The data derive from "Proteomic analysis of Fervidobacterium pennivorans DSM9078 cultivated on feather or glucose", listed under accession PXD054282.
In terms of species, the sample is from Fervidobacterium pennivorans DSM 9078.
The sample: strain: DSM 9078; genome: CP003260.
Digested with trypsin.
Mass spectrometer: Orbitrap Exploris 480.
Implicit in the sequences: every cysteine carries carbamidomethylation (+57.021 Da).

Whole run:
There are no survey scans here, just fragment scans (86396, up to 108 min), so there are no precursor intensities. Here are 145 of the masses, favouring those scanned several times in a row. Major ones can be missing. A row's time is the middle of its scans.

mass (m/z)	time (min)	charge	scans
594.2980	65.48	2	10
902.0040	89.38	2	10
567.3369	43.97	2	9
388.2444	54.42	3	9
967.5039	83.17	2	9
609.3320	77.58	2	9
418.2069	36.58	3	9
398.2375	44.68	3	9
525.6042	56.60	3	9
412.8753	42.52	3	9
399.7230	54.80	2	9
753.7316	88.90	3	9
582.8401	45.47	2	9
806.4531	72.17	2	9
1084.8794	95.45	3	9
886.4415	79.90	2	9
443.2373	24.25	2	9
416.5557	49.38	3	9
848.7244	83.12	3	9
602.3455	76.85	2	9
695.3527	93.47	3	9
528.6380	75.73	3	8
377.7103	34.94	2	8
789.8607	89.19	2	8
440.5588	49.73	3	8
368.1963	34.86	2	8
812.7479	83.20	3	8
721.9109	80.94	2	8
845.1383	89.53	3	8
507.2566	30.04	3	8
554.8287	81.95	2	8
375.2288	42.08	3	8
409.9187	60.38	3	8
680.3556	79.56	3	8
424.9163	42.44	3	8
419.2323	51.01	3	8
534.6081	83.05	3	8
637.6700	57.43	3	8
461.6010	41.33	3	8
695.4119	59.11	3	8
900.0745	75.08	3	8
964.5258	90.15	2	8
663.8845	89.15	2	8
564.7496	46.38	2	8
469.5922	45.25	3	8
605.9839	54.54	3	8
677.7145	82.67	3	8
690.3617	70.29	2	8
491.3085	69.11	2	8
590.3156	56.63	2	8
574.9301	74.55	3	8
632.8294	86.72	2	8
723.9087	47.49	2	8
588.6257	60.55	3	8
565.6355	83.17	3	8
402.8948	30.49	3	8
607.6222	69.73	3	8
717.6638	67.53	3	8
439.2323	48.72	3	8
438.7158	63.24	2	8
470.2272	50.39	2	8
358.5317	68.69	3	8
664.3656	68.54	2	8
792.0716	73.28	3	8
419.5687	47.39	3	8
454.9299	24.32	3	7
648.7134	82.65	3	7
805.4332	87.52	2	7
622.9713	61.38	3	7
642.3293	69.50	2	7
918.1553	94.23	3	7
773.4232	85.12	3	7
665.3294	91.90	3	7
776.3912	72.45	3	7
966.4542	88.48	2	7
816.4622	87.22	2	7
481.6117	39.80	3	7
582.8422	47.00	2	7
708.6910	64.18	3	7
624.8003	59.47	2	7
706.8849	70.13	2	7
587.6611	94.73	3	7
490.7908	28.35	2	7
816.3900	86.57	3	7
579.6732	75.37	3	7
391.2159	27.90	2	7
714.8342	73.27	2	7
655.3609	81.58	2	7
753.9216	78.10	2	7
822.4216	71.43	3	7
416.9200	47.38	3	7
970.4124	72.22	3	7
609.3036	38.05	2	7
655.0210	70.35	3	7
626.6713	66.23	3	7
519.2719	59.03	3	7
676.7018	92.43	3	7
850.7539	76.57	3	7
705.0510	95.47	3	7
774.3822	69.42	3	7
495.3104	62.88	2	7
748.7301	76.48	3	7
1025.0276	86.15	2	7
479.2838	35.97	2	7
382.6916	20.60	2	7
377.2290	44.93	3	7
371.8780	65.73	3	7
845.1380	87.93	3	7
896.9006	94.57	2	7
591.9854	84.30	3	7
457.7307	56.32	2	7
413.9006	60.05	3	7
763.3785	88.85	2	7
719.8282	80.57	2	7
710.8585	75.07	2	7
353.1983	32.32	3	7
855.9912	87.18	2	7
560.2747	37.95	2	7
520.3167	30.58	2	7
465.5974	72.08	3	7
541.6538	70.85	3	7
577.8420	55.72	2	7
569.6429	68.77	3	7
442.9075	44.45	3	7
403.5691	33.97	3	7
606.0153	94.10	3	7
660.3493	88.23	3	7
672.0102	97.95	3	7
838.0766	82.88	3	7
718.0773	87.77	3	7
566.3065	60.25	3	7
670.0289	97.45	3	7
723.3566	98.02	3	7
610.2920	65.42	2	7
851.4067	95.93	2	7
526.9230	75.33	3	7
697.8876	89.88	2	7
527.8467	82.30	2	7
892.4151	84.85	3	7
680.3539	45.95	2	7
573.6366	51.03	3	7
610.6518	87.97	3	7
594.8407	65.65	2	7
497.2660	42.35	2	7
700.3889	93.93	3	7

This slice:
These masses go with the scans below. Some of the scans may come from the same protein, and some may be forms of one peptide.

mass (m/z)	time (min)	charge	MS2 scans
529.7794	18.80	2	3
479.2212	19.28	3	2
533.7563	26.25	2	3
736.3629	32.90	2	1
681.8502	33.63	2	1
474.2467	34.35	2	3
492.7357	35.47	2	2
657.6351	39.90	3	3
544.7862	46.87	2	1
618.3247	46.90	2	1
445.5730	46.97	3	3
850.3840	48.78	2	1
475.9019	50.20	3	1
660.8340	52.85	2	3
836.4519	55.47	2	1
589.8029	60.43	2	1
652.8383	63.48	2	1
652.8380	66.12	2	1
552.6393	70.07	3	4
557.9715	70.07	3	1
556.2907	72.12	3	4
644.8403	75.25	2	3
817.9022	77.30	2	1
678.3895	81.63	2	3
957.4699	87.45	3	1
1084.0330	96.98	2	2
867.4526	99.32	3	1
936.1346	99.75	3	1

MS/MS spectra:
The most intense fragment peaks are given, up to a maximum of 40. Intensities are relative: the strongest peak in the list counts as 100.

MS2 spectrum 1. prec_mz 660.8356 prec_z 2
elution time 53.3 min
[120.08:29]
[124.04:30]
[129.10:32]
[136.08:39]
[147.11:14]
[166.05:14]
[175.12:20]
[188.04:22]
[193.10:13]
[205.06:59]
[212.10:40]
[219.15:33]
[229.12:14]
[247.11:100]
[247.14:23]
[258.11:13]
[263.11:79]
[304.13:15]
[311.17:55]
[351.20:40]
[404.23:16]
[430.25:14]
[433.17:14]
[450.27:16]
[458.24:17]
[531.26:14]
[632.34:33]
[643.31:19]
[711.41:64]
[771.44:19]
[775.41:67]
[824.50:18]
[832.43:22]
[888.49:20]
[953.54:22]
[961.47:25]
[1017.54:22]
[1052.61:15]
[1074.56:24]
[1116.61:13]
Assignment: GM(ox)VELPM(ox)GVTVR - almost certain
Source protein: NADH:ubiquinone oxidoreductase, NADH-binding (51 kD) subunit (Ferpe_1116, H9UCH4)
Explained peaks: 775.41 = y7, 711.41 = y7-CH4SO, 205.06 = b2, 953.54 = y9-CH4SO, 1017.54 = y9, 888.49 = y8, 175.12 = y1, 643.31 = b6, 824.50 = y8-CH4SO, 304.13 = b3, 1052.61 = y10-CH4SO, 433.17 = b4, 1116.61 = y10

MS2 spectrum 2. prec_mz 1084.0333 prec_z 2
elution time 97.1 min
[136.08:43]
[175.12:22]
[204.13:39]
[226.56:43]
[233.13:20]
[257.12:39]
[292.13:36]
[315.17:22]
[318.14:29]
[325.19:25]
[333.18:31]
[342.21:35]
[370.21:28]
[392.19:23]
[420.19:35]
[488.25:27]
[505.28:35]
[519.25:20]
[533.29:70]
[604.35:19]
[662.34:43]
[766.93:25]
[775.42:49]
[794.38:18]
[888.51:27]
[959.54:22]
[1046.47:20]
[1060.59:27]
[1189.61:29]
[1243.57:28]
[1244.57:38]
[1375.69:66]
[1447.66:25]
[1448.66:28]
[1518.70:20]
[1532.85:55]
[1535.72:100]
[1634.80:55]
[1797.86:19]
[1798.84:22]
Assignment: LGAGAYVCGEETALLESIEGK - almost certain
Source protein: NADH:ubiquinone oxidoreductase, NADH-binding (51 kD) subunit (Ferpe_1116, H9UCH4)
Explained peaks: 1535.72 = y14, 533.29 = y5, 1375.69 = y13, 1634.80 = b16, 775.42 = y7, 136.08 = immonium Y, 662.34 = y6, 257.12 = internal GAGA, 204.13 = y2, 292.13 = internal GAY, 342.21 = a5, 333.18 = y3, 1189.61 = y11, 370.21 = b5, 888.51 = y8, 1060.59 = y10, 315.17 = y3-H2O, 959.54 = y9, 1518.70 = y14-NH3, 1797.86 = y16

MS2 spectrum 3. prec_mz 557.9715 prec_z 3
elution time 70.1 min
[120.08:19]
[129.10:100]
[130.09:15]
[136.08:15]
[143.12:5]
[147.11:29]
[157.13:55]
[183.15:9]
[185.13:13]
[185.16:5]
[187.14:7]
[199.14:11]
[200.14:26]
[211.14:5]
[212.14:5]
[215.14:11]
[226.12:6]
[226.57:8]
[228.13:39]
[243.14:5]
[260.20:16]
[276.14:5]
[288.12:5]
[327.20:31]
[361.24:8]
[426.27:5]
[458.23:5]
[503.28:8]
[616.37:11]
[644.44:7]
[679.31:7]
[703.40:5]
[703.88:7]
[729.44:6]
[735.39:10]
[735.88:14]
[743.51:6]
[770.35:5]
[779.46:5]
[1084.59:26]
Assignment: ALQM(ox)KPEEIINEIK - almost certain
Source protein: NADH:ubiquinone oxidoreductase, NADH-binding (51 kD) subunit (Ferpe_1116, H9UCH4)
Explained peaks: 129.10 = y1-H2O, 157.13 = a2, 147.11 = y1, 1084.59 = y9, 260.20 = y2, 130.09 = y1-NH3, 735.88 = y12-NH3++, 185.13 = b2, 616.37 = y5, 735.39 = y12-H2O++, 503.28 = y4, 243.14 = y4-H2O++

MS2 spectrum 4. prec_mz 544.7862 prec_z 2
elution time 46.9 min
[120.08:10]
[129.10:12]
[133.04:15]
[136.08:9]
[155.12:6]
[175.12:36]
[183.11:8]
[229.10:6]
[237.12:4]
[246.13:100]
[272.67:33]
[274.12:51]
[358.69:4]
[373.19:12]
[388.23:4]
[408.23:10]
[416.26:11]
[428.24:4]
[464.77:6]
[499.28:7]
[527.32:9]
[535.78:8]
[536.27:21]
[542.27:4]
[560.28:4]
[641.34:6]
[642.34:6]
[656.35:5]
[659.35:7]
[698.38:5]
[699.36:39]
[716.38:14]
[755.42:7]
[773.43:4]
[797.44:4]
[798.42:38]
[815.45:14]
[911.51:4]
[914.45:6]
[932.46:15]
Assignment: CLVGDVNRR - almost certain
Source protein: NADH:ubiquinone oxidoreductase, NADH-binding (51 kD) subunit (Ferpe_1116, H9UCH4)
Explained peaks: 246.13 = a2, 274.12 = b2, 699.36 = y6-NH3, 798.42 = y7-NH3, 175.12 = y1, 272.67 = y4++, 536.27 = parent-NH3++, 133.04 = a1, 716.38 = y6, 815.45 = y7, 373.19 = b3, 408.23 = y7++, 535.78 = parent-H2O++, 659.35 = y5, 914.45 = b8, 464.77 = y8++, 642.34 = y5-NH3, 797.44 = y7-H2O, 358.69 = y6++, 911.51 = y8-NH3, 428.24 = y3-NH3

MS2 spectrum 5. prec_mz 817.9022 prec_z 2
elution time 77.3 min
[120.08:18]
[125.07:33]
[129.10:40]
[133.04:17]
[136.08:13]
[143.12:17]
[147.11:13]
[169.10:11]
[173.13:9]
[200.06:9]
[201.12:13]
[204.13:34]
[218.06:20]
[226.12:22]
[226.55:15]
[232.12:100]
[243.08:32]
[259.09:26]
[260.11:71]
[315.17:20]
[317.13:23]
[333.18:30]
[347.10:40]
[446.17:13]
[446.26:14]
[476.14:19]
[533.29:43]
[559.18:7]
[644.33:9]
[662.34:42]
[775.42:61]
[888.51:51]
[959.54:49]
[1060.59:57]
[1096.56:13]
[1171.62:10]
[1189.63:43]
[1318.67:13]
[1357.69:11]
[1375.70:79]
Compared with scan 2, this peptide measures about 532.26 Da lighter. The peaks in common include scan 2's y5, y6, y7, y8, y9, y10, y11 and y13.
Assignment: VCGEETALLESIEGK - almost certain
Source protein: NADH:ubiquinone oxidoreductase, NADH-binding (51 kD) subunit (Ferpe_1116, H9UCH4)
Explained peaks: 1375.70 = y13, 260.11 = b2, 775.42 = y7, 1060.59 = y10, 888.51 = y8, 959.54 = y9, 533.29 = y5, 1189.63 = y11, 662.34 = y6, 129.10 = y1-H2O, 347.10 = internal CGE, 204.13 = y2, 333.18 = y3, 259.09 = internal EE, 317.13 = b3, 315.17 = y3-H2O, 218.06 = internal CG, 476.14 = internal CGEE, 133.04 = immonium C(cam), 446.26 = y4, 147.11 = y1, 201.12 = internal SI, 1318.67 = y12, 446.17 = b4, 1357.69 = y13-H2O, 1171.62 = y11-H2O, 173.13 = internal SI-CO, 644.33 = y6-H2O

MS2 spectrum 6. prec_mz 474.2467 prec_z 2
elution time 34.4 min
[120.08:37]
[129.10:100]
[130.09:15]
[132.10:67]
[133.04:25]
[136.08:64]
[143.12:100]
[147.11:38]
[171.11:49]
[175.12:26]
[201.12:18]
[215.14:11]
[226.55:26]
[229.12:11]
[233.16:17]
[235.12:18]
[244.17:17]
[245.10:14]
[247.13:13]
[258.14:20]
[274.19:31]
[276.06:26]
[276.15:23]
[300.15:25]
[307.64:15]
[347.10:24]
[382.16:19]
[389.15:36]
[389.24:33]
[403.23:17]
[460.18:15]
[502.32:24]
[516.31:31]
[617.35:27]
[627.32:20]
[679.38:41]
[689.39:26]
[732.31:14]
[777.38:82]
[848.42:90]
Assignment: VACDILEK - almost certain
Source protein: NADH:ubiquinone oxidoreductase, NADH-binding (51 kD) subunit (Ferpe_1116, H9UCH4)
Explained peaks: 143.12 = a2, 129.10 = y1-H2O, 848.42 = y7, 777.38 = y6, 171.11 = b2, 147.11 = y1, 389.15 = internal CDI, 389.24 = y3, 617.35 = y5, 133.04 = immonium C(cam), 347.10 = internal ACD, 502.32 = y4, 276.15 = y2, 258.14 = y2-H2O, 130.09 = y1-NH3, 460.18 = internal ACDI

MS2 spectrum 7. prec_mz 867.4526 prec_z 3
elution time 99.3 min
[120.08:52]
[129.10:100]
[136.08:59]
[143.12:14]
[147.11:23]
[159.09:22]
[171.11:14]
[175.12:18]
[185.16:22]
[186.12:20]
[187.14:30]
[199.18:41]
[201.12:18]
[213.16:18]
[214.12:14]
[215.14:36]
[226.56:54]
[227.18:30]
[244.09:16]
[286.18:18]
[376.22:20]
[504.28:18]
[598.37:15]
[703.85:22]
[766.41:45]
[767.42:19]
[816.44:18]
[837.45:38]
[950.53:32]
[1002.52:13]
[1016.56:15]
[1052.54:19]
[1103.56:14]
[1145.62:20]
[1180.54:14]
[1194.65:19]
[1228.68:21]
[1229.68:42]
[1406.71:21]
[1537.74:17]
Assignment: LIMEGDPHTVIEAMIIAGYAVGATK - highly likely
Explained peaks: 129.10 = y1-H2O, 136.08 = immonium Y, 766.41 = y8, 199.18 = a2, 837.45 = y9, 950.53 = y10, 227.18 = b2, 147.11 = y1, 703.85 = b13++, 1406.71 = b13, 376.22 = y4, 1194.65 = y12, 1537.74 = b14

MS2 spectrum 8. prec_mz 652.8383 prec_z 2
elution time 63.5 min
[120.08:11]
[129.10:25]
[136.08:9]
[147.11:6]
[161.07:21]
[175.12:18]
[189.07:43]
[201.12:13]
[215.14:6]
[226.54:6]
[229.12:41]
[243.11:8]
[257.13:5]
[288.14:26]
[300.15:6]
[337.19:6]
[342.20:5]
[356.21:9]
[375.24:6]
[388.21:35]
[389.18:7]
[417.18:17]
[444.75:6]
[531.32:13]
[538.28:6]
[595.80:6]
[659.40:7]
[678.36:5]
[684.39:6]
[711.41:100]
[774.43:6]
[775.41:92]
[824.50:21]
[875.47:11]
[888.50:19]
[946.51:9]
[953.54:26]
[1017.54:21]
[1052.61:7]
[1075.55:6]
Against scan 1, the neutral mass is about 15.99 Da lighter. The peaks in common include scan 1's y1, y7, y8 and y9. Shifted by that mass: scan 1's b2 to 189.07, b3 to 288.14, b4 to 417.18.
Assignment: GMVELPM(ox)GVTVR - almost certain
Source protein: NADH:ubiquinone oxidoreductase, NADH-binding (51 kD) subunit (Ferpe_1116, H9UCH4)
Explained peaks: 711.41 = y7-CH4SO, 775.41 = y7, 189.07 = b2, 229.12 = internal VE, 388.21 = y7++, 288.14 = b3, 953.54 = y9-CH4SO, 161.07 = a2, 1017.54 = y9, 824.50 = y8-CH4SO, 888.50 = y8, 175.12 = y1, 417.18 = b4, 531.32 = y5, 201.12 = internal VT, 1052.61 = y10-CH4SO, 375.24 = y3, 444.75 = y8++, 678.36 = y6, 342.20 = internal VEL

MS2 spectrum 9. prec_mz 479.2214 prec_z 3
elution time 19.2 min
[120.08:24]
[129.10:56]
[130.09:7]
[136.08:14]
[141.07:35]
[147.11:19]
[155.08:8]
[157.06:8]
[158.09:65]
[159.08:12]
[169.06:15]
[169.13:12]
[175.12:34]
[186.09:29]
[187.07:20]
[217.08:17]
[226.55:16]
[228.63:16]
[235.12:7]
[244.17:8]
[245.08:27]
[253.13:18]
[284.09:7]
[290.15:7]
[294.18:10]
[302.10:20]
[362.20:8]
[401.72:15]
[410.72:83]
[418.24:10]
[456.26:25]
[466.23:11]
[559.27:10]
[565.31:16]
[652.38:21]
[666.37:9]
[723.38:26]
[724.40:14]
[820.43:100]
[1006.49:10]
Assignment: NADEGEPGTFKDR - almost certain
Source protein: NADH:ubiquinone oxidoreductase, NADH-binding (51 kD) subunit (Ferpe_1116, H9UCH4)
Explained peaks: 820.43 = y7, 410.72 = y7++, 158.09 = a2, 141.07 = internal GT-H2O, 175.12 = y1, 186.09 = b2, 245.08 = internal DE, 723.38 = y6, 120.08 = immonium F, 302.10 = internal DEG, 187.07 = internal AD, 217.08 = internal DE-CO, 565.31 = y4, 169.06 = b2-NH3, 401.72 = y7-H2O++, 159.08 = internal GT, 466.23 = y8-H2O++, 559.27 = y10-H2O++, 1006.49 = y9, 418.24 = y3, 362.20 = y6++, 155.08 = internal PG, 284.09 = b3-NH3, 290.15 = y2

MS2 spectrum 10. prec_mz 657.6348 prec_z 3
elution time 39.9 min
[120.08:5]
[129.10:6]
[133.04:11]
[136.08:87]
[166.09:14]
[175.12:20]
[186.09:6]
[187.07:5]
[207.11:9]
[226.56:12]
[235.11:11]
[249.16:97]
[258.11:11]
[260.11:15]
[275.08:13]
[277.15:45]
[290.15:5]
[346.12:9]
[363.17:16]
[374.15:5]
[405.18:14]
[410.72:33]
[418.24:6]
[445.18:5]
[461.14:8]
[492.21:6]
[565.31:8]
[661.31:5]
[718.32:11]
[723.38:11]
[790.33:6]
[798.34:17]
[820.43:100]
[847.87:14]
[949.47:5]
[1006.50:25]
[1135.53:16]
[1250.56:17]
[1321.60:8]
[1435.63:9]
Compared with scan 9, this peptide measures about 535.24 Da heavier. The peaks in common include that scan's y1, y2, y3, y4, y6, y7, y7++ and y9.
Assignment: YIVCNADEGEPGTFKDR - almost certain
Source protein: NADH:ubiquinone oxidoreductase, NADH-binding (51 kD) subunit (Ferpe_1116, H9UCH4)
Explained peaks: 820.43 = y7, 249.16 = a2, 136.08 = immonium Y, 277.15 = b2, 410.72 = y7++, 1006.50 = y9, 175.12 = y1, 1250.56 = y11, 798.34 = y14++, 1135.53 = y10, 260.11 = internal VC, 847.87 = y15++, 275.08 = internal CN, 723.38 = y6, 133.04 = immonium C(cam), 718.32 = y13++, 1435.63 = y13, 346.12 = internal CNA, 461.14 = internal CNAD, 1321.60 = y12, 565.31 = y4, 418.24 = y3, 186.09 = internal NA, 949.47 = y8, 290.15 = y2, 445.18 = internal VCNA, 661.31 = y12++, 120.08 = immonium F, 187.07 = internal AD, 374.15 = internal VCN

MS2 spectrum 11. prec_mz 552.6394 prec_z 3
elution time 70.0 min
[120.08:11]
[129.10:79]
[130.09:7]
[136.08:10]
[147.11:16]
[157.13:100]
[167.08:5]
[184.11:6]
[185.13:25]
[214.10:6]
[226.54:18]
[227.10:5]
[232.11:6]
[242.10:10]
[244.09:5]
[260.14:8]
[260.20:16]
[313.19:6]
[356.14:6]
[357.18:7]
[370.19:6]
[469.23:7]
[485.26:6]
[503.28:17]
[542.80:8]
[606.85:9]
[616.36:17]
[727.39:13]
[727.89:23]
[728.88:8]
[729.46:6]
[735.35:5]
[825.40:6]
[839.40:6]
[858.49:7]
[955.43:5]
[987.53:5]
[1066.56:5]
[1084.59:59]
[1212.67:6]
Compared with scan 3, this peptide measures about 16.00 Da lighter. Recurring here: that scan's b2, y1, y2, y4, y5 and y9.
Assignment: ALQMKPEEIINEIK - almost certain
Source protein: NADH:ubiquinone oxidoreductase, NADH-binding (51 kD) subunit (Ferpe_1116, H9UCH4)
Explained peaks: 157.13 = a2, 129.10 = y1-H2O, 1084.59 = y9, 185.13 = b2, 727.89 = y12-NH3++, 616.36 = y5, 503.28 = y4, 260.20 = y2, 147.11 = y1, 727.39 = y12-H2O++, 606.85 = y10++, 542.80 = y9++, 260.14 = internal MK, 858.49 = y7, 469.23 = internal PEEI, 130.09 = y1-NH3, 356.14 = internal PEE, 313.19 = b3, 485.26 = internal EEII, 987.53 = y8, 244.09 = internal NE, 227.10 = internal PE

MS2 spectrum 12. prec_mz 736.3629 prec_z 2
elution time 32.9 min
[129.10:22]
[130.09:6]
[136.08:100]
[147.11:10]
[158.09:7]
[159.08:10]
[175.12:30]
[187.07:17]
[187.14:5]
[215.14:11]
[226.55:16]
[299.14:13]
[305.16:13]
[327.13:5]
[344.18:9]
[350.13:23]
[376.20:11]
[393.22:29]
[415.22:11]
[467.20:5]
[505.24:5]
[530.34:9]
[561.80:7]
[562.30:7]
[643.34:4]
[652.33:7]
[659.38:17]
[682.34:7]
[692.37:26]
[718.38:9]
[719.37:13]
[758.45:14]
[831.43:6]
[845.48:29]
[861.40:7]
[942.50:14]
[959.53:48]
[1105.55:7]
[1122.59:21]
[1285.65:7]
Assignment: GEYYNSVENLRK - almost certain
Source protein: NADH:ubiquinone oxidoreductase, NADH-binding (51 kD) subunit (Ferpe_1116, H9UCH4)
Explained peaks: 136.08 = immonium Y, 959.53 = y8, 845.48 = y7, 350.13 = b3, 129.10 = y1-H2O, 1122.59 = y9, 187.07 = b2, 659.38 = y5, 942.50 = y8-NH3, 758.45 = y6, 299.14 = internal YY-CO, 147.11 = y1, 159.08 = a2, 530.34 = y4, 1285.65 = y10, 562.30 = y9++ isotope, 561.80 = y9++, 130.09 = y1-NH3, 327.13 = internal YY

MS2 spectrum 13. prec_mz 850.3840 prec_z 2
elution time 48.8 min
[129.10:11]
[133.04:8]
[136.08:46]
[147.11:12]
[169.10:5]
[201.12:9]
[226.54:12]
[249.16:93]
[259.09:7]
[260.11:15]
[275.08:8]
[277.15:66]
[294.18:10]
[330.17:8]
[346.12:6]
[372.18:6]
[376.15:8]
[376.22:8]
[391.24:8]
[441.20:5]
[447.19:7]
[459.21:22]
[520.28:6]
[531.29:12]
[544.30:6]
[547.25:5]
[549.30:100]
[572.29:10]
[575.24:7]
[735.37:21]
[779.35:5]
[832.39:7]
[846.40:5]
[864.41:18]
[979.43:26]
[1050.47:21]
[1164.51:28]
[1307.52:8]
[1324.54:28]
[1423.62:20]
Relative to scan 10, this peptide measures about 271.13 Da lighter. Recurring here: that scan's b2. Shifted by that mass: scan 10's y3 to 147.11 (y1 here), y4 to 294.18 (y2 here), y7 to 549.30 (y5 here), y9 to 735.37 (y7 here), y10 to 864.41 (y8 here).
Assignment: YIVCNADEGEPGTFK - almost certain
Source protein: NADH:ubiquinone oxidoreductase, NADH-binding (51 kD) subunit (Ferpe_1116, H9UCH4)
Explained peaks: 549.30 = y5, 249.16 = a2, 277.15 = b2, 136.08 = immonium Y, 1164.51 = y11, 1324.54 = y12, 979.43 = y9, 735.37 = y7, 1050.47 = y10, 1423.62 = y13, 864.41 = y8, 260.11 = internal VC, 531.29 = y5-H2O, 147.11 = y1, 129.10 = y1-H2O, 294.18 = y2, 1307.52 = y12-NH3, 376.22 = b3, 275.08 = internal CN, 133.04 = immonium C(cam), 346.12 = internal CNA, 846.40 = y8-H2O

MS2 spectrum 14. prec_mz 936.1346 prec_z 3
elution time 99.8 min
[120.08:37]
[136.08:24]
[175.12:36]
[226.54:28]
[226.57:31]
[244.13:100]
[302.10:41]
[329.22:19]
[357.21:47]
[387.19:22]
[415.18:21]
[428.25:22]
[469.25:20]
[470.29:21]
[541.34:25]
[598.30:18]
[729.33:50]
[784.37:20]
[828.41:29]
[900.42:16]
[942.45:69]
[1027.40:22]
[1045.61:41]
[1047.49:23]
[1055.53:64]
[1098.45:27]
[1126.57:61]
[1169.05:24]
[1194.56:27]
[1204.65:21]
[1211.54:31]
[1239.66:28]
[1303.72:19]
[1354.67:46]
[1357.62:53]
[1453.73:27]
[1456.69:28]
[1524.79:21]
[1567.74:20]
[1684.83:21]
Assignment: SGVILAIDDTHCAVDIALNVMEFFR - almost certain
Source protein: NADH:ubiquinone oxidoreductase, NADH-binding (51 kD) subunit (Ferpe_1116, H9UCH4)
Explained peaks: 244.13 = b3, 942.45 = y7, 1055.53 = y8, 1126.57 = y9, 729.33 = y5, 357.21 = b4, 1354.67 = y11, 120.08 = immonium F, 175.12 = y1, 828.41 = y6, 1239.66 = y10, 1453.73 = y12, 541.34 = b6, 1169.05 = y20++, 470.29 = b5, 1684.83 = y14, 1524.79 = y13, 415.18 = internal AIDD, 1567.74 = b15, 469.25 = y3, 784.37 = b15++, 329.22 = a4, 598.30 = y4

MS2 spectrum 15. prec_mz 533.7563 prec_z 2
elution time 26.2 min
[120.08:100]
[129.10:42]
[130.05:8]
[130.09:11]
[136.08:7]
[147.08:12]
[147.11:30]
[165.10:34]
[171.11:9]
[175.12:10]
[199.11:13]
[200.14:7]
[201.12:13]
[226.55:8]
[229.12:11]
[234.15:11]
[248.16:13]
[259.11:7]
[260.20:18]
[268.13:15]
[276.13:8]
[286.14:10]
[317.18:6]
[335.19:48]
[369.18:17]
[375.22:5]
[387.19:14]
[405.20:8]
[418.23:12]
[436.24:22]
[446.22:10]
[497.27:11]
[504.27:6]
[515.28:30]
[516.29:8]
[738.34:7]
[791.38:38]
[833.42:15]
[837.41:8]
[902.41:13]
Assignment: FQGTEEDLK - almost certain
Source protein: NADH:ubiquinone oxidoreductase, NADH-binding (51 kD) subunit (Ferpe_1116, H9UCH4)
Explained peaks: 120.08 = immonium F, 129.10 = y1-H2O, 791.38 = y7, 147.11 = y1, 260.20 = y2, 387.19 = y7-H2O++, 902.41 = y8-NH3, 130.09 = y1-NH3, 276.13 = b2, 259.11 = b2-NH3, 504.27 = y4, 375.22 = y3

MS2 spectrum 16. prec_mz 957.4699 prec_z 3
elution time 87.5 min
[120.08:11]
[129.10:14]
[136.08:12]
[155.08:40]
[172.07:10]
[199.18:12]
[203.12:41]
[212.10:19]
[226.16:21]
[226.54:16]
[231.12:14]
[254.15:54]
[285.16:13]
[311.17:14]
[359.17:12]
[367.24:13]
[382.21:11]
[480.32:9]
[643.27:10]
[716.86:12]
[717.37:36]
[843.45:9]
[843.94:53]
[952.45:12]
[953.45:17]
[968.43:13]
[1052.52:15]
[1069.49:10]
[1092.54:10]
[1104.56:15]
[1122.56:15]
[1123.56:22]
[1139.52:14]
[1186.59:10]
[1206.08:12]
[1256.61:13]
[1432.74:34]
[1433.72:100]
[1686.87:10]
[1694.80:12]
Assignment: MVQTGGLAGTFIGPDKLDTPLDYDSMK - highly likely
Source protein: NADH:ubiquinone oxidoreductase, NADH-binding (51 kD) subunit (Ferpe_1116, H9UCH4)
Explained peaks: 843.94 = b17++, 203.12 = a2, 129.10 = y1-H2O, 231.12 = b2, 968.43 = y8, 1256.61 = y24++, 1206.08 = y23++, 1694.80 = y15, 359.17 = b3, 136.08 = immonium Y, 120.08 = immonium F, 1686.87 = b17, 643.27 = y5, 1069.49 = y9, 1092.54 = y20++

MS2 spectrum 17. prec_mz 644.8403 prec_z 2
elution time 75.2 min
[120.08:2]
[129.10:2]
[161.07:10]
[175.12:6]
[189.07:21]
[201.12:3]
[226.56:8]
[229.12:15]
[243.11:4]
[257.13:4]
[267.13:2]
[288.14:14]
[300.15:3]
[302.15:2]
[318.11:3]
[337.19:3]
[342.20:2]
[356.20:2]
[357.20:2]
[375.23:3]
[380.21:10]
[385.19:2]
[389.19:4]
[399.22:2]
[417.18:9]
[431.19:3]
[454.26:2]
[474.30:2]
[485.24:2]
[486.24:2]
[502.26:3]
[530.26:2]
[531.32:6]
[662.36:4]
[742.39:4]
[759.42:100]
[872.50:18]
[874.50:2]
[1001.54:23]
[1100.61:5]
Relative to scan 8, this peptide measures about 16.00 Da lighter. Recurring here: scan 8's b2, b3, b4, y1, y3 and y5. Shifted by that mass, divided by the ion's charge: scan 8's y6 to 662.36, y7 to 759.42, y7++ to 380.21, y8 to 872.50, y9 to 1001.54.
Assignment: GMVELPMGVTVR - almost certain
Source protein: NADH:ubiquinone oxidoreductase, NADH-binding (51 kD) subunit (Ferpe_1116, H9UCH4)
Explained peaks: 759.42 = y7, 1001.54 = y9, 189.07 = b2, 872.50 = y8, 229.12 = internal VE, 288.14 = b3, 161.07 = a2, 380.21 = y7++, 417.18 = b4, 531.32 = y5, 175.12 = y1, 1100.61 = y10, 742.39 = y7-NH3, 662.36 = y6, 389.19 = a4, 201.12 = internal VT, 375.23 = y3, 385.19 = internal PMGV, 342.20 = internal VEL, 486.24 = internal PMGVT, 474.30 = y4, 530.26 = b5

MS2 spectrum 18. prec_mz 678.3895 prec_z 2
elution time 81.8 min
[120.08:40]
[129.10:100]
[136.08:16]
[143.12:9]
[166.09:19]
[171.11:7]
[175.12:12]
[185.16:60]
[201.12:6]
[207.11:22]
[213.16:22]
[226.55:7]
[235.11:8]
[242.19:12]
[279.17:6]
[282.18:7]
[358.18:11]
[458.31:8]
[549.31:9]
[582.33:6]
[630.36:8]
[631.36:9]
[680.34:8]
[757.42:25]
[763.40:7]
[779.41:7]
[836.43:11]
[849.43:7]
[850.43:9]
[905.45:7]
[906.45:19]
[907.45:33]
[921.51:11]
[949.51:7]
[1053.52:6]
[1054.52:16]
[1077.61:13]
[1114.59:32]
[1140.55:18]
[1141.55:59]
Assignment: LKPPYPPQVGLF - highly likely
Source protein: NADH:ubiquinone oxidoreductase, NADH-binding (51 kD) subunit (Ferpe_1116, H9UCH4)
Explained peaks: 120.08 = immonium F, 1114.59 = y10, 757.42 = y7, 166.09 = y1, 136.08 = immonium Y, 1077.61 = b10, 242.19 = b2, 358.18 = internal PPY, 921.51 = b8, 680.34 = internal PPYPPQ, 582.33 = b5-NH3, 279.17 = y2

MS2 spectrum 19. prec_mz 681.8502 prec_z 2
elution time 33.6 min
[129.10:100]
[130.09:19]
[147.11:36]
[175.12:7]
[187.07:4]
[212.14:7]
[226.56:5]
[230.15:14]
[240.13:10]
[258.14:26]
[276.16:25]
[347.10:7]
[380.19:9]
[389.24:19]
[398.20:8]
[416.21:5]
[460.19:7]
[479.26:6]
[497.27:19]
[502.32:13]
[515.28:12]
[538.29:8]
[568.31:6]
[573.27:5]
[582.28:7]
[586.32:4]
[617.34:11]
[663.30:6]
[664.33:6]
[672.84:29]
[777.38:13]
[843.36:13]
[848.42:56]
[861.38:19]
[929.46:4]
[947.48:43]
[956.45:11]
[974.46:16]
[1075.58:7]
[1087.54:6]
Compared with scan 6, this peptide measures about 415.21 Da heavier. Shared peaks include that scan's y1, y2, y3, y4, y6 and y7. Shifted by that mass: scan 6's b2 to 586.32 (b6 here).
Assignment: EGTKVACDILEK - almost certain
Source protein: NADH:ubiquinone oxidoreductase, NADH-binding (51 kD) subunit (Ferpe_1116, H9UCH4)
Explained peaks: 129.10 = y1-H2O, 848.42 = y7, 947.48 = y8, 147.11 = y1, 672.84 = parent-H2O++, 258.14 = y2-H2O, 276.16 = y2, 130.09 = y1-NH3, 861.38 = b8, 389.24 = y3, 497.27 = b5-H2O, 974.46 = b9, 230.15 = internal TK, 843.36 = b8-H2O, 777.38 = y6, 502.32 = y4, 515.28 = b5, 956.45 = b9-H2O, 380.19 = y6-H2O++, 398.20 = b4-H2O, 538.29 = y9++, 347.10 = internal ACD, 460.19 = internal ACDI, 1075.58 = y9, 212.14 = internal TK-H2O, 1087.54 = b10, 568.31 = b6-H2O, 416.21 = b4, 187.07 = b2, 586.32 = b6

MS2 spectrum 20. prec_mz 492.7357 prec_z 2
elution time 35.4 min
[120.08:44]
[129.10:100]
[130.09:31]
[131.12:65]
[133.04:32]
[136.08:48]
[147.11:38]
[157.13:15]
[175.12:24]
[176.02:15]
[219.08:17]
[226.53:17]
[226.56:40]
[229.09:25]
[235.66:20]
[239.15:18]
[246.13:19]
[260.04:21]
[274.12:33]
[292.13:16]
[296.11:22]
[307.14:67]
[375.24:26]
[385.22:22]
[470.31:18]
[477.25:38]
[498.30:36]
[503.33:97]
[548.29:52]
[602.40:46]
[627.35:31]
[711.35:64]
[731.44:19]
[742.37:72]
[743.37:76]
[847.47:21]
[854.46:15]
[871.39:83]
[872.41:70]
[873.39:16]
Assignment: ICYAGLCK - almost certain
Source protein: NADH:ubiquinone oxidoreductase, NADH-binding (51 kD) subunit (Ferpe_1116, H9UCH4)
Explained peaks: 129.10 = y1-H2O, 307.14 = y2, 711.35 = y6, 548.29 = y5, 136.08 = immonium Y, 477.25 = y4, 147.11 = y1, 274.12 = b2, 133.04 = immonium C(cam), 130.09 = y1-NH3, 246.13 = a2, 292.13 = internal YAG
Likely co-fragmented peptide: VRELEDEVSRLK, 3+, precursor 491.61. Ions: 385.22 = b3, 498.30 = b4, 503.33 = y4, 602.40 = y5, 627.35 = b5, 731.44 = y6, 742.37 = b6

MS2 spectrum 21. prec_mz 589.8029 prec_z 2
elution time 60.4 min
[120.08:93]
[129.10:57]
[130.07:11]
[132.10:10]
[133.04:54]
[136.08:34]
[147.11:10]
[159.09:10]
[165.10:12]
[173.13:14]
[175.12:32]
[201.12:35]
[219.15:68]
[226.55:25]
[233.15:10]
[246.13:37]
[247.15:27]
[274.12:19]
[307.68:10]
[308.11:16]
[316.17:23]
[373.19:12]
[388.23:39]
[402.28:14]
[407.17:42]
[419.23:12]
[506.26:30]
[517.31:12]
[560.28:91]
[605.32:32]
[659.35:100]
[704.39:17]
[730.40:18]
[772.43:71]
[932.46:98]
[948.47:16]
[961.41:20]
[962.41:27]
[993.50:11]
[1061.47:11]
Assignment: VFCLVGDVNR - almost certain
Source protein: NADH:ubiquinone oxidoreductase, NADH-binding (51 kD) subunit (Ferpe_1116, H9UCH4)
Explained peaks: 659.35 = y6, 932.46 = y8, 120.08 = immonium F, 560.28 = y5, 772.43 = y7, 219.15 = a2, 133.04 = immonium C(cam), 407.17 = b3, 388.23 = y3, 246.13 = internal CL-CO, 175.12 = y1, 247.15 = b2, 274.12 = internal CL, 308.11 = internal FC, 373.19 = internal CLV

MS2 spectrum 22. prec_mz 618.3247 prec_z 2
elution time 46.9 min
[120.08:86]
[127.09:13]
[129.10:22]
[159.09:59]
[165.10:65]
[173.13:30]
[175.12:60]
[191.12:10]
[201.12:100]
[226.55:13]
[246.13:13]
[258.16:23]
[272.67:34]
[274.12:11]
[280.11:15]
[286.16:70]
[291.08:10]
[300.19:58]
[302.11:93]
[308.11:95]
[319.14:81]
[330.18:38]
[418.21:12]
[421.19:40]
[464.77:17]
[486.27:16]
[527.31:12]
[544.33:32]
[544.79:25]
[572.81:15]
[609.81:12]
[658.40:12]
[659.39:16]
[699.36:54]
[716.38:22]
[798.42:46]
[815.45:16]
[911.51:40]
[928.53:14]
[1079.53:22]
Relative to scan 4, this peptide measures about 147.08 Da heavier. Shared peaks include scan 4's y1, y6, y7 and y8++. Moved by the same mass: that scan's b2 to 421.19 (b3 here).
Assignment: FCLVGDVNRR - highly likely
Source protein: NADH:ubiquinone oxidoreductase, NADH-binding (51 kD) subunit (Ferpe_1116, H9UCH4)
Explained peaks: 308.11 = b2, 120.08 = immonium F, 175.12 = y1, 699.36 = y6-NH3, 798.42 = y7-NH3, 421.19 = b3, 911.51 = y8-NH3, 330.18 = y5++, 544.33 = y4, 544.79 = y9++, 716.38 = y6, 464.77 = y8++, 815.45 = y7, 280.11 = a2, 928.53 = y8, 246.13 = internal CL-CO, 609.81 = parent-NH3++, 527.31 = y4-NH3, 274.12 = internal CL

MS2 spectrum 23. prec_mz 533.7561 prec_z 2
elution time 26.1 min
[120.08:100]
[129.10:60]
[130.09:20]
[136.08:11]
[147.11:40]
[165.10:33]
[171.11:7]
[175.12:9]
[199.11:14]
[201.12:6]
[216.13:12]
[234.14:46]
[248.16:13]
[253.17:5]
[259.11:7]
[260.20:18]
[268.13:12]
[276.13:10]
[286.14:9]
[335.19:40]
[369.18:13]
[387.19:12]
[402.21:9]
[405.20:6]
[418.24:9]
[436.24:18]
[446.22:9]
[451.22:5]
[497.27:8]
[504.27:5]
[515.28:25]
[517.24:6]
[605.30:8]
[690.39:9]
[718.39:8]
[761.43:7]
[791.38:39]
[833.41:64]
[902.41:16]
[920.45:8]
Same precursor as scan 15 and at about the same time. Shared peaks include scan 15's b2, y1, y2, y4 and y7.
Assignment: FQGTEEDLK - almost certain
Source protein: NADH:ubiquinone oxidoreductase, NADH-binding (51 kD) subunit (Ferpe_1116, H9UCH4)
Explained peaks: 120.08 = immonium F, 129.10 = y1-H2O, 147.11 = y1, 791.38 = y7, 130.09 = y1-NH3, 260.20 = y2, 902.41 = y8-NH3, 387.19 = y7-H2O++, 276.13 = b2, 259.11 = b2-NH3, 451.22 = y8-H2O++, 504.27 = y4

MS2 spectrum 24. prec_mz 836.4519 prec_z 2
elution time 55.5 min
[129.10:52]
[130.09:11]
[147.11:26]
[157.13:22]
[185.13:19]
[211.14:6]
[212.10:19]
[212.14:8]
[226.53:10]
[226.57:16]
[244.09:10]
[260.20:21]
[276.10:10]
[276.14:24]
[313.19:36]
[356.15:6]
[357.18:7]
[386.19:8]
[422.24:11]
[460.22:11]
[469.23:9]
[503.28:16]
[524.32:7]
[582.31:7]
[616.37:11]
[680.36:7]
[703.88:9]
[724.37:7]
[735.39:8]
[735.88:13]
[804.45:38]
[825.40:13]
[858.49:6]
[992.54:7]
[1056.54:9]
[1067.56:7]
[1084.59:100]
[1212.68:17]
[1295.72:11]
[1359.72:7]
Same neutral mass as scan 3, at another charge, but 15 min earlier. The peaks in common include that scan's b2, y1, y2, y4, y5 and y9.
Assignment: ALQM(ox)KPEEIINEIK - almost certain
Source protein: NADH:ubiquinone oxidoreductase, NADH-binding (51 kD) subunit (Ferpe_1116, H9UCH4)
Explained peaks: 1084.59 = y9, 129.10 = y1-H2O, 804.45 = parent-CH4SO++, 313.19 = b3, 147.11 = y1, 276.14 = internal M(ox)K, 157.13 = a2, 260.20 = y2, 185.13 = b2, 1212.68 = y10, 503.28 = y4, 735.88 = y12-NH3++, 460.22 = b4, 616.37 = y5, 1295.72 = y11-CH4SO, 130.09 = y1-NH3, 244.09 = internal NE, 276.10 = internal QM(ox), 1056.54 = b9, 469.23 = internal PEEI, 735.39 = y12-H2O++, 1067.56 = y9-NH3, 1359.72 = y11, 357.18 = internal INE, 524.32 = b5-CH4SO, 582.31 = internal PEEII, 992.54 = b9-CH4SO, 680.36 = y11++, 356.15 = internal PEE, 858.49 = y7

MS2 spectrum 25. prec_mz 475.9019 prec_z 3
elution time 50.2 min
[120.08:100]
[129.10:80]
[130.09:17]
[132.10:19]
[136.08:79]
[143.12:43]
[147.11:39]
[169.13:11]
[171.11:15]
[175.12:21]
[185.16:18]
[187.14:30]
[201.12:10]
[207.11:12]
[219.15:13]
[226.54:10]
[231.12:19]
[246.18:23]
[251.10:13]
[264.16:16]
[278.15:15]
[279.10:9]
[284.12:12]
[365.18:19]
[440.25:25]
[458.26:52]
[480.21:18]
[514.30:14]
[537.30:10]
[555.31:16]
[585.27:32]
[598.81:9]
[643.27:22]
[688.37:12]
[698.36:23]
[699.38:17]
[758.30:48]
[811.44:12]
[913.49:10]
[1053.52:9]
Assignment: KLDTPLDYDSMK - almost certain
Source protein: NADH:ubiquinone oxidoreductase, NADH-binding (51 kD) subunit (Ferpe_1116, H9UCH4)
Explained peaks: 129.10 = y1-H2O, 136.08 = immonium Y, 458.26 = b4, 758.30 = y6, 147.11 = y1, 440.25 = b4-H2O, 643.27 = y5, 365.18 = y3, 480.21 = y4, 130.09 = y1-NH3, 555.31 = b5, 278.15 = y2, 537.30 = b5-H2O

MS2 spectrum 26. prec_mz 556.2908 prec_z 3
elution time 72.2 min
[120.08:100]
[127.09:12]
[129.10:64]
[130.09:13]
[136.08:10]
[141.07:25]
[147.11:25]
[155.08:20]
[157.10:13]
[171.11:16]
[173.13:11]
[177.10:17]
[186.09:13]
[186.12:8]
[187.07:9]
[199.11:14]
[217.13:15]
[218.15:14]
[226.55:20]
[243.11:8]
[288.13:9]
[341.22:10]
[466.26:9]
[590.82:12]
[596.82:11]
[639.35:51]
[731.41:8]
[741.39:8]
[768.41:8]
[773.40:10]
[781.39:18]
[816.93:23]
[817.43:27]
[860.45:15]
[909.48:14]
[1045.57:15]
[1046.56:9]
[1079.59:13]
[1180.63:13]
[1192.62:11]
Assignment: GGAGFPTGLKWEFTAK - almost certain
Source protein: NADH:ubiquinone oxidoreductase, NADH-binding (51 kD) subunit (Ferpe_1116, H9UCH4)
Explained peaks: 120.08 = immonium F, 129.10 = y1-H2O, 639.35 = y11++, 147.11 = y1, 781.39 = y6, 171.11 = internal GL, 909.48 = y7, 199.11 = internal PT, 218.15 = y2, 186.09 = b3, 130.09 = y1-NH3, 1079.59 = y9, 1180.63 = y10, 590.82 = y10++, 466.26 = y4, 768.41 = y14-NH3++, 243.11 = b4, 741.39 = y13++

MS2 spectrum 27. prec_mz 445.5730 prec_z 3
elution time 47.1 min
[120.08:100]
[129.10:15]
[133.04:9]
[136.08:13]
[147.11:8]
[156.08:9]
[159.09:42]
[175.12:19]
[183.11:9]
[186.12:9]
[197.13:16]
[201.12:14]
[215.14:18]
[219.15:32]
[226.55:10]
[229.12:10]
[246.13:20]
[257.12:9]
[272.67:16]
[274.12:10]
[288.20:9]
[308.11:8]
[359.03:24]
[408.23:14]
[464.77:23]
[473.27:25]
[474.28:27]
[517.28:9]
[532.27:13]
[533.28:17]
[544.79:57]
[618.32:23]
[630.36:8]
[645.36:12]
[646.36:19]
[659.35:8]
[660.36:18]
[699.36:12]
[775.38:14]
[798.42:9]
Compared with scan 22, the neutral mass is about 99.06 Da heavier. Recurring here: that scan's y1, y8++ and y9++.
Assignment: VFCLVGDVNRR - almost certain
Source protein: NADH:ubiquinone oxidoreductase, NADH-binding (51 kD) subunit (Ferpe_1116, H9UCH4)
Explained peaks: 120.08 = immonium F, 544.79 = y9++, 219.15 = a2, 618.32 = y10++, 464.77 = y8++, 246.13 = internal CL-CO, 175.12 = y1, 272.67 = y4++, 408.23 = y7++, 699.36 = y6-NH3, 274.12 = internal CL, 133.04 = immonium C(cam), 798.42 = y7-NH3, 659.35 = y5, 308.11 = internal FC

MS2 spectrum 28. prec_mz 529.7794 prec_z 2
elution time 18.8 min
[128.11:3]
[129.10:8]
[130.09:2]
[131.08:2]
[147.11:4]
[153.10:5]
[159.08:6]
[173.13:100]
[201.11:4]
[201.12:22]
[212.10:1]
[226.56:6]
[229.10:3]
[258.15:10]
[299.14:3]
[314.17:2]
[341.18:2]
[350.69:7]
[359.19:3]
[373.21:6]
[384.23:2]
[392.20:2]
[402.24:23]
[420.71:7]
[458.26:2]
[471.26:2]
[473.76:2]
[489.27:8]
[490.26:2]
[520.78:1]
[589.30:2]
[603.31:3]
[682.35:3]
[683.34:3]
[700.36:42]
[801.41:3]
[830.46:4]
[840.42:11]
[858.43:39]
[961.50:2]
Assignment: SIGTPNSPGTK - almost certain
Source protein: NADH:ubiquinone oxidoreductase, NADH-binding (51 kD) subunit (Ferpe_1116, H9UCH4)
Explained peaks: 173.13 = a2, 700.36 = y7, 858.43 = y9, 402.24 = y4, 201.12 = b2, 840.42 = y9-H2O, 258.15 = b3, 129.10 = y1-H2O, 489.27 = y5, 350.69 = y7++, 420.71 = y9-H2O++, 159.08 = internal GT, 147.11 = y1, 801.41 = y8, 299.14 = internal PNS, 359.19 = b4, 603.31 = y6, 683.34 = y7-NH3, 682.35 = y7-H2O, 384.23 = y4-H2O, 130.09 = y1-NH3, 341.18 = b4-H2O, 131.08 = internal GT-CO, 471.26 = y5-H2O, 392.20 = y8-H2O++, 520.78 = parent-H2O++, 212.10 = internal PN

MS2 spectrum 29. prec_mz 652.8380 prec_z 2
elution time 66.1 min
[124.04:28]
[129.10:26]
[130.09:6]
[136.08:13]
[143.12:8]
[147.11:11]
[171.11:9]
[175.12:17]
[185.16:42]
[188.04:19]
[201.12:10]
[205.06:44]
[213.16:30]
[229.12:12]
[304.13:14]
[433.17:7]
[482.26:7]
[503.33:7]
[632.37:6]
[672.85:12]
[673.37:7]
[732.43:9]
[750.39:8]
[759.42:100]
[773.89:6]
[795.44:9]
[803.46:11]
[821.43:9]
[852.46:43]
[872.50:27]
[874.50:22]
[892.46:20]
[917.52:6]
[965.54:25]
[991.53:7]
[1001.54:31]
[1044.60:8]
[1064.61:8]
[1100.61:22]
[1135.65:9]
Against scan 1, this peptide measures about 16.00 Da lighter. Shared peaks include scan 1's b2, b3 and y1. Shifted by that mass: that scan's y7 to 759.42, y8 to 872.50, y9 to 1001.54, y10 to 1100.61.
Assignment: GM(ox)VELPMGVTVR - highly likely
Source protein: NADH:ubiquinone oxidoreductase, NADH-binding (51 kD) subunit (Ferpe_1116, H9UCH4)
Explained peaks: 759.42 = y7, 205.06 = b2, 1001.54 = y9, 872.50 = y8, 1100.61 = y10, 175.12 = y1, 304.13 = b3, 482.26 = b5-CH4SO
Likely co-fragmented peptide: VQHASNLAAVIGYELSKR, 3+, precursor 652.69. Ions: 503.33 = y4, 632.37 = y5, 750.39 = b7, 795.44 = y6, 821.43 = b8, 852.46 = y7, 892.46 = b9, 965.54 = y8, 991.53 = b10, 1064.61 = y9, 1135.65 = y10

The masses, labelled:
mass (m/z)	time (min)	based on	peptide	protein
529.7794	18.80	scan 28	SIGTPNSPGTK	NADH:ubiquinone oxidoreductase, NADH-binding (51 kD) subunit (H9UCH4)
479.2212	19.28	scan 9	NADEGEPGTFKDR	NADH:ubiquinone oxidoreductase, NADH-binding (51 kD) subunit (H9UCH4)
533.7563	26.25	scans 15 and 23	FQGTEEDLK	NADH:ubiquinone oxidoreductase, NADH-binding (51 kD) subunit (H9UCH4)
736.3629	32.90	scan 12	GEYYNSVENLRK	NADH:ubiquinone oxidoreductase, NADH-binding (51 kD) subunit (H9UCH4)
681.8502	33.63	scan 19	EGTKVACDILEK	NADH:ubiquinone oxidoreductase, NADH-binding (51 kD) subunit (H9UCH4)
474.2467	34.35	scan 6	VACDILEK	NADH:ubiquinone oxidoreductase, NADH-binding (51 kD) subunit (H9UCH4)
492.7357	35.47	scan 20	ICYAGLCK	NADH:ubiquinone oxidoreductase, NADH-binding (51 kD) subunit (H9UCH4)
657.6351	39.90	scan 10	YIVCNADEGEPGTFKDR	NADH:ubiquinone oxidoreductase, NADH-binding (51 kD) subunit (H9UCH4)
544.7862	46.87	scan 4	CLVGDVNRR	NADH:ubiquinone oxidoreductase, NADH-binding (51 kD) subunit (H9UCH4)
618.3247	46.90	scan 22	FCLVGDVNRR	NADH:ubiquinone oxidoreductase, NADH-binding (51 kD) subunit (H9UCH4)
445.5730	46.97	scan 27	VFCLVGDVNRR	NADH:ubiquinone oxidoreductase, NADH-binding (51 kD) subunit (H9UCH4)
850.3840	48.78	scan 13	YIVCNADEGEPGTFK	NADH:ubiquinone oxidoreductase, NADH-binding (51 kD) subunit (H9UCH4)
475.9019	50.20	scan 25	KLDTPLDYDSMK	NADH:ubiquinone oxidoreductase, NADH-binding (51 kD) subunit (H9UCH4)
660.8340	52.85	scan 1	GM(ox)VELPM(ox)GVTVR	NADH:ubiquinone oxidoreductase, NADH-binding (51 kD) subunit (H9UCH4)
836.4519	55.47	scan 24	ALQM(ox)KPEEIINEIK	NADH:ubiquinone oxidoreductase, NADH-binding (51 kD) subunit (H9UCH4)
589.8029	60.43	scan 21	VFCLVGDVNR	NADH:ubiquinone oxidoreductase, NADH-binding (51 kD) subunit (H9UCH4)
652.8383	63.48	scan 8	GMVELPM(ox)GVTVR	NADH:ubiquinone oxidoreductase, NADH-binding (51 kD) subunit (H9UCH4)
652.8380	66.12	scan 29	GM(ox)VELPMGVTVR	NADH:ubiquinone oxidoreductase, NADH-binding (51 kD) subunit (H9UCH4)
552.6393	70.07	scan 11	ALQMKPEEIINEIK	NADH:ubiquinone oxidoreductase, NADH-binding (51 kD) subunit (H9UCH4)
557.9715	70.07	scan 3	ALQM(ox)KPEEIINEIK	NADH:ubiquinone oxidoreductase, NADH-binding (51 kD) subunit (H9UCH4)
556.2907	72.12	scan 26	GGAGFPTGLKWEFTAK	NADH:ubiquinone oxidoreductase, NADH-binding (51 kD) subunit (H9UCH4)
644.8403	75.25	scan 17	GMVELPMGVTVR	NADH:ubiquinone oxidoreductase, NADH-binding (51 kD) subunit (H9UCH4)
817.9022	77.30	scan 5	VCGEETALLESIEGK	NADH:ubiquinone oxidoreductase, NADH-binding (51 kD) subunit (H9UCH4)
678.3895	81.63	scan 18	LKPPYPPQVGLF	NADH:ubiquinone oxidoreductase, NADH-binding (51 kD) subunit (H9UCH4)
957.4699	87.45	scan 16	MVQTGGLAGTFIGPDKLDTPLDYDSMK	NADH:ubiquinone oxidoreductase, NADH-binding (51 kD) subunit (H9UCH4)
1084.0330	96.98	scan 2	LGAGAYVCGEETALLESIEGK	NADH:ubiquinone oxidoreductase, NADH-binding (51 kD) subunit (H9UCH4)
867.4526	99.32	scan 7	LIMEGDPHTVIEAMIIAGYAVGATK	-
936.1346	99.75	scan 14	SGVILAIDDTHCAVDIALNVMEFFR	NADH:ubiquinone oxidoreductase, NADH-binding (51 kD) subunit (H9UCH4)

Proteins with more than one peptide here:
- Scans 1, 2, 3, 4, 5, 6, 8, 9, 10, 11, 12, 13, 14, 15, 16, 17, 18, 19, 20, 21, 22, 23, 24, 25, 26, 27, 28 and 29: 22 peptides of NADH:ubiquinone oxidoreductase, NADH-binding (51 kD) subunit (Ferpe_1116, H9UCH4). These scans cover residues 137-150, 158-173, 180-196, 228-239, 267-287, 293-304, 332-365, 383-409, 417-441, 453-464, 468-476 and 520-527 of its 537 residues.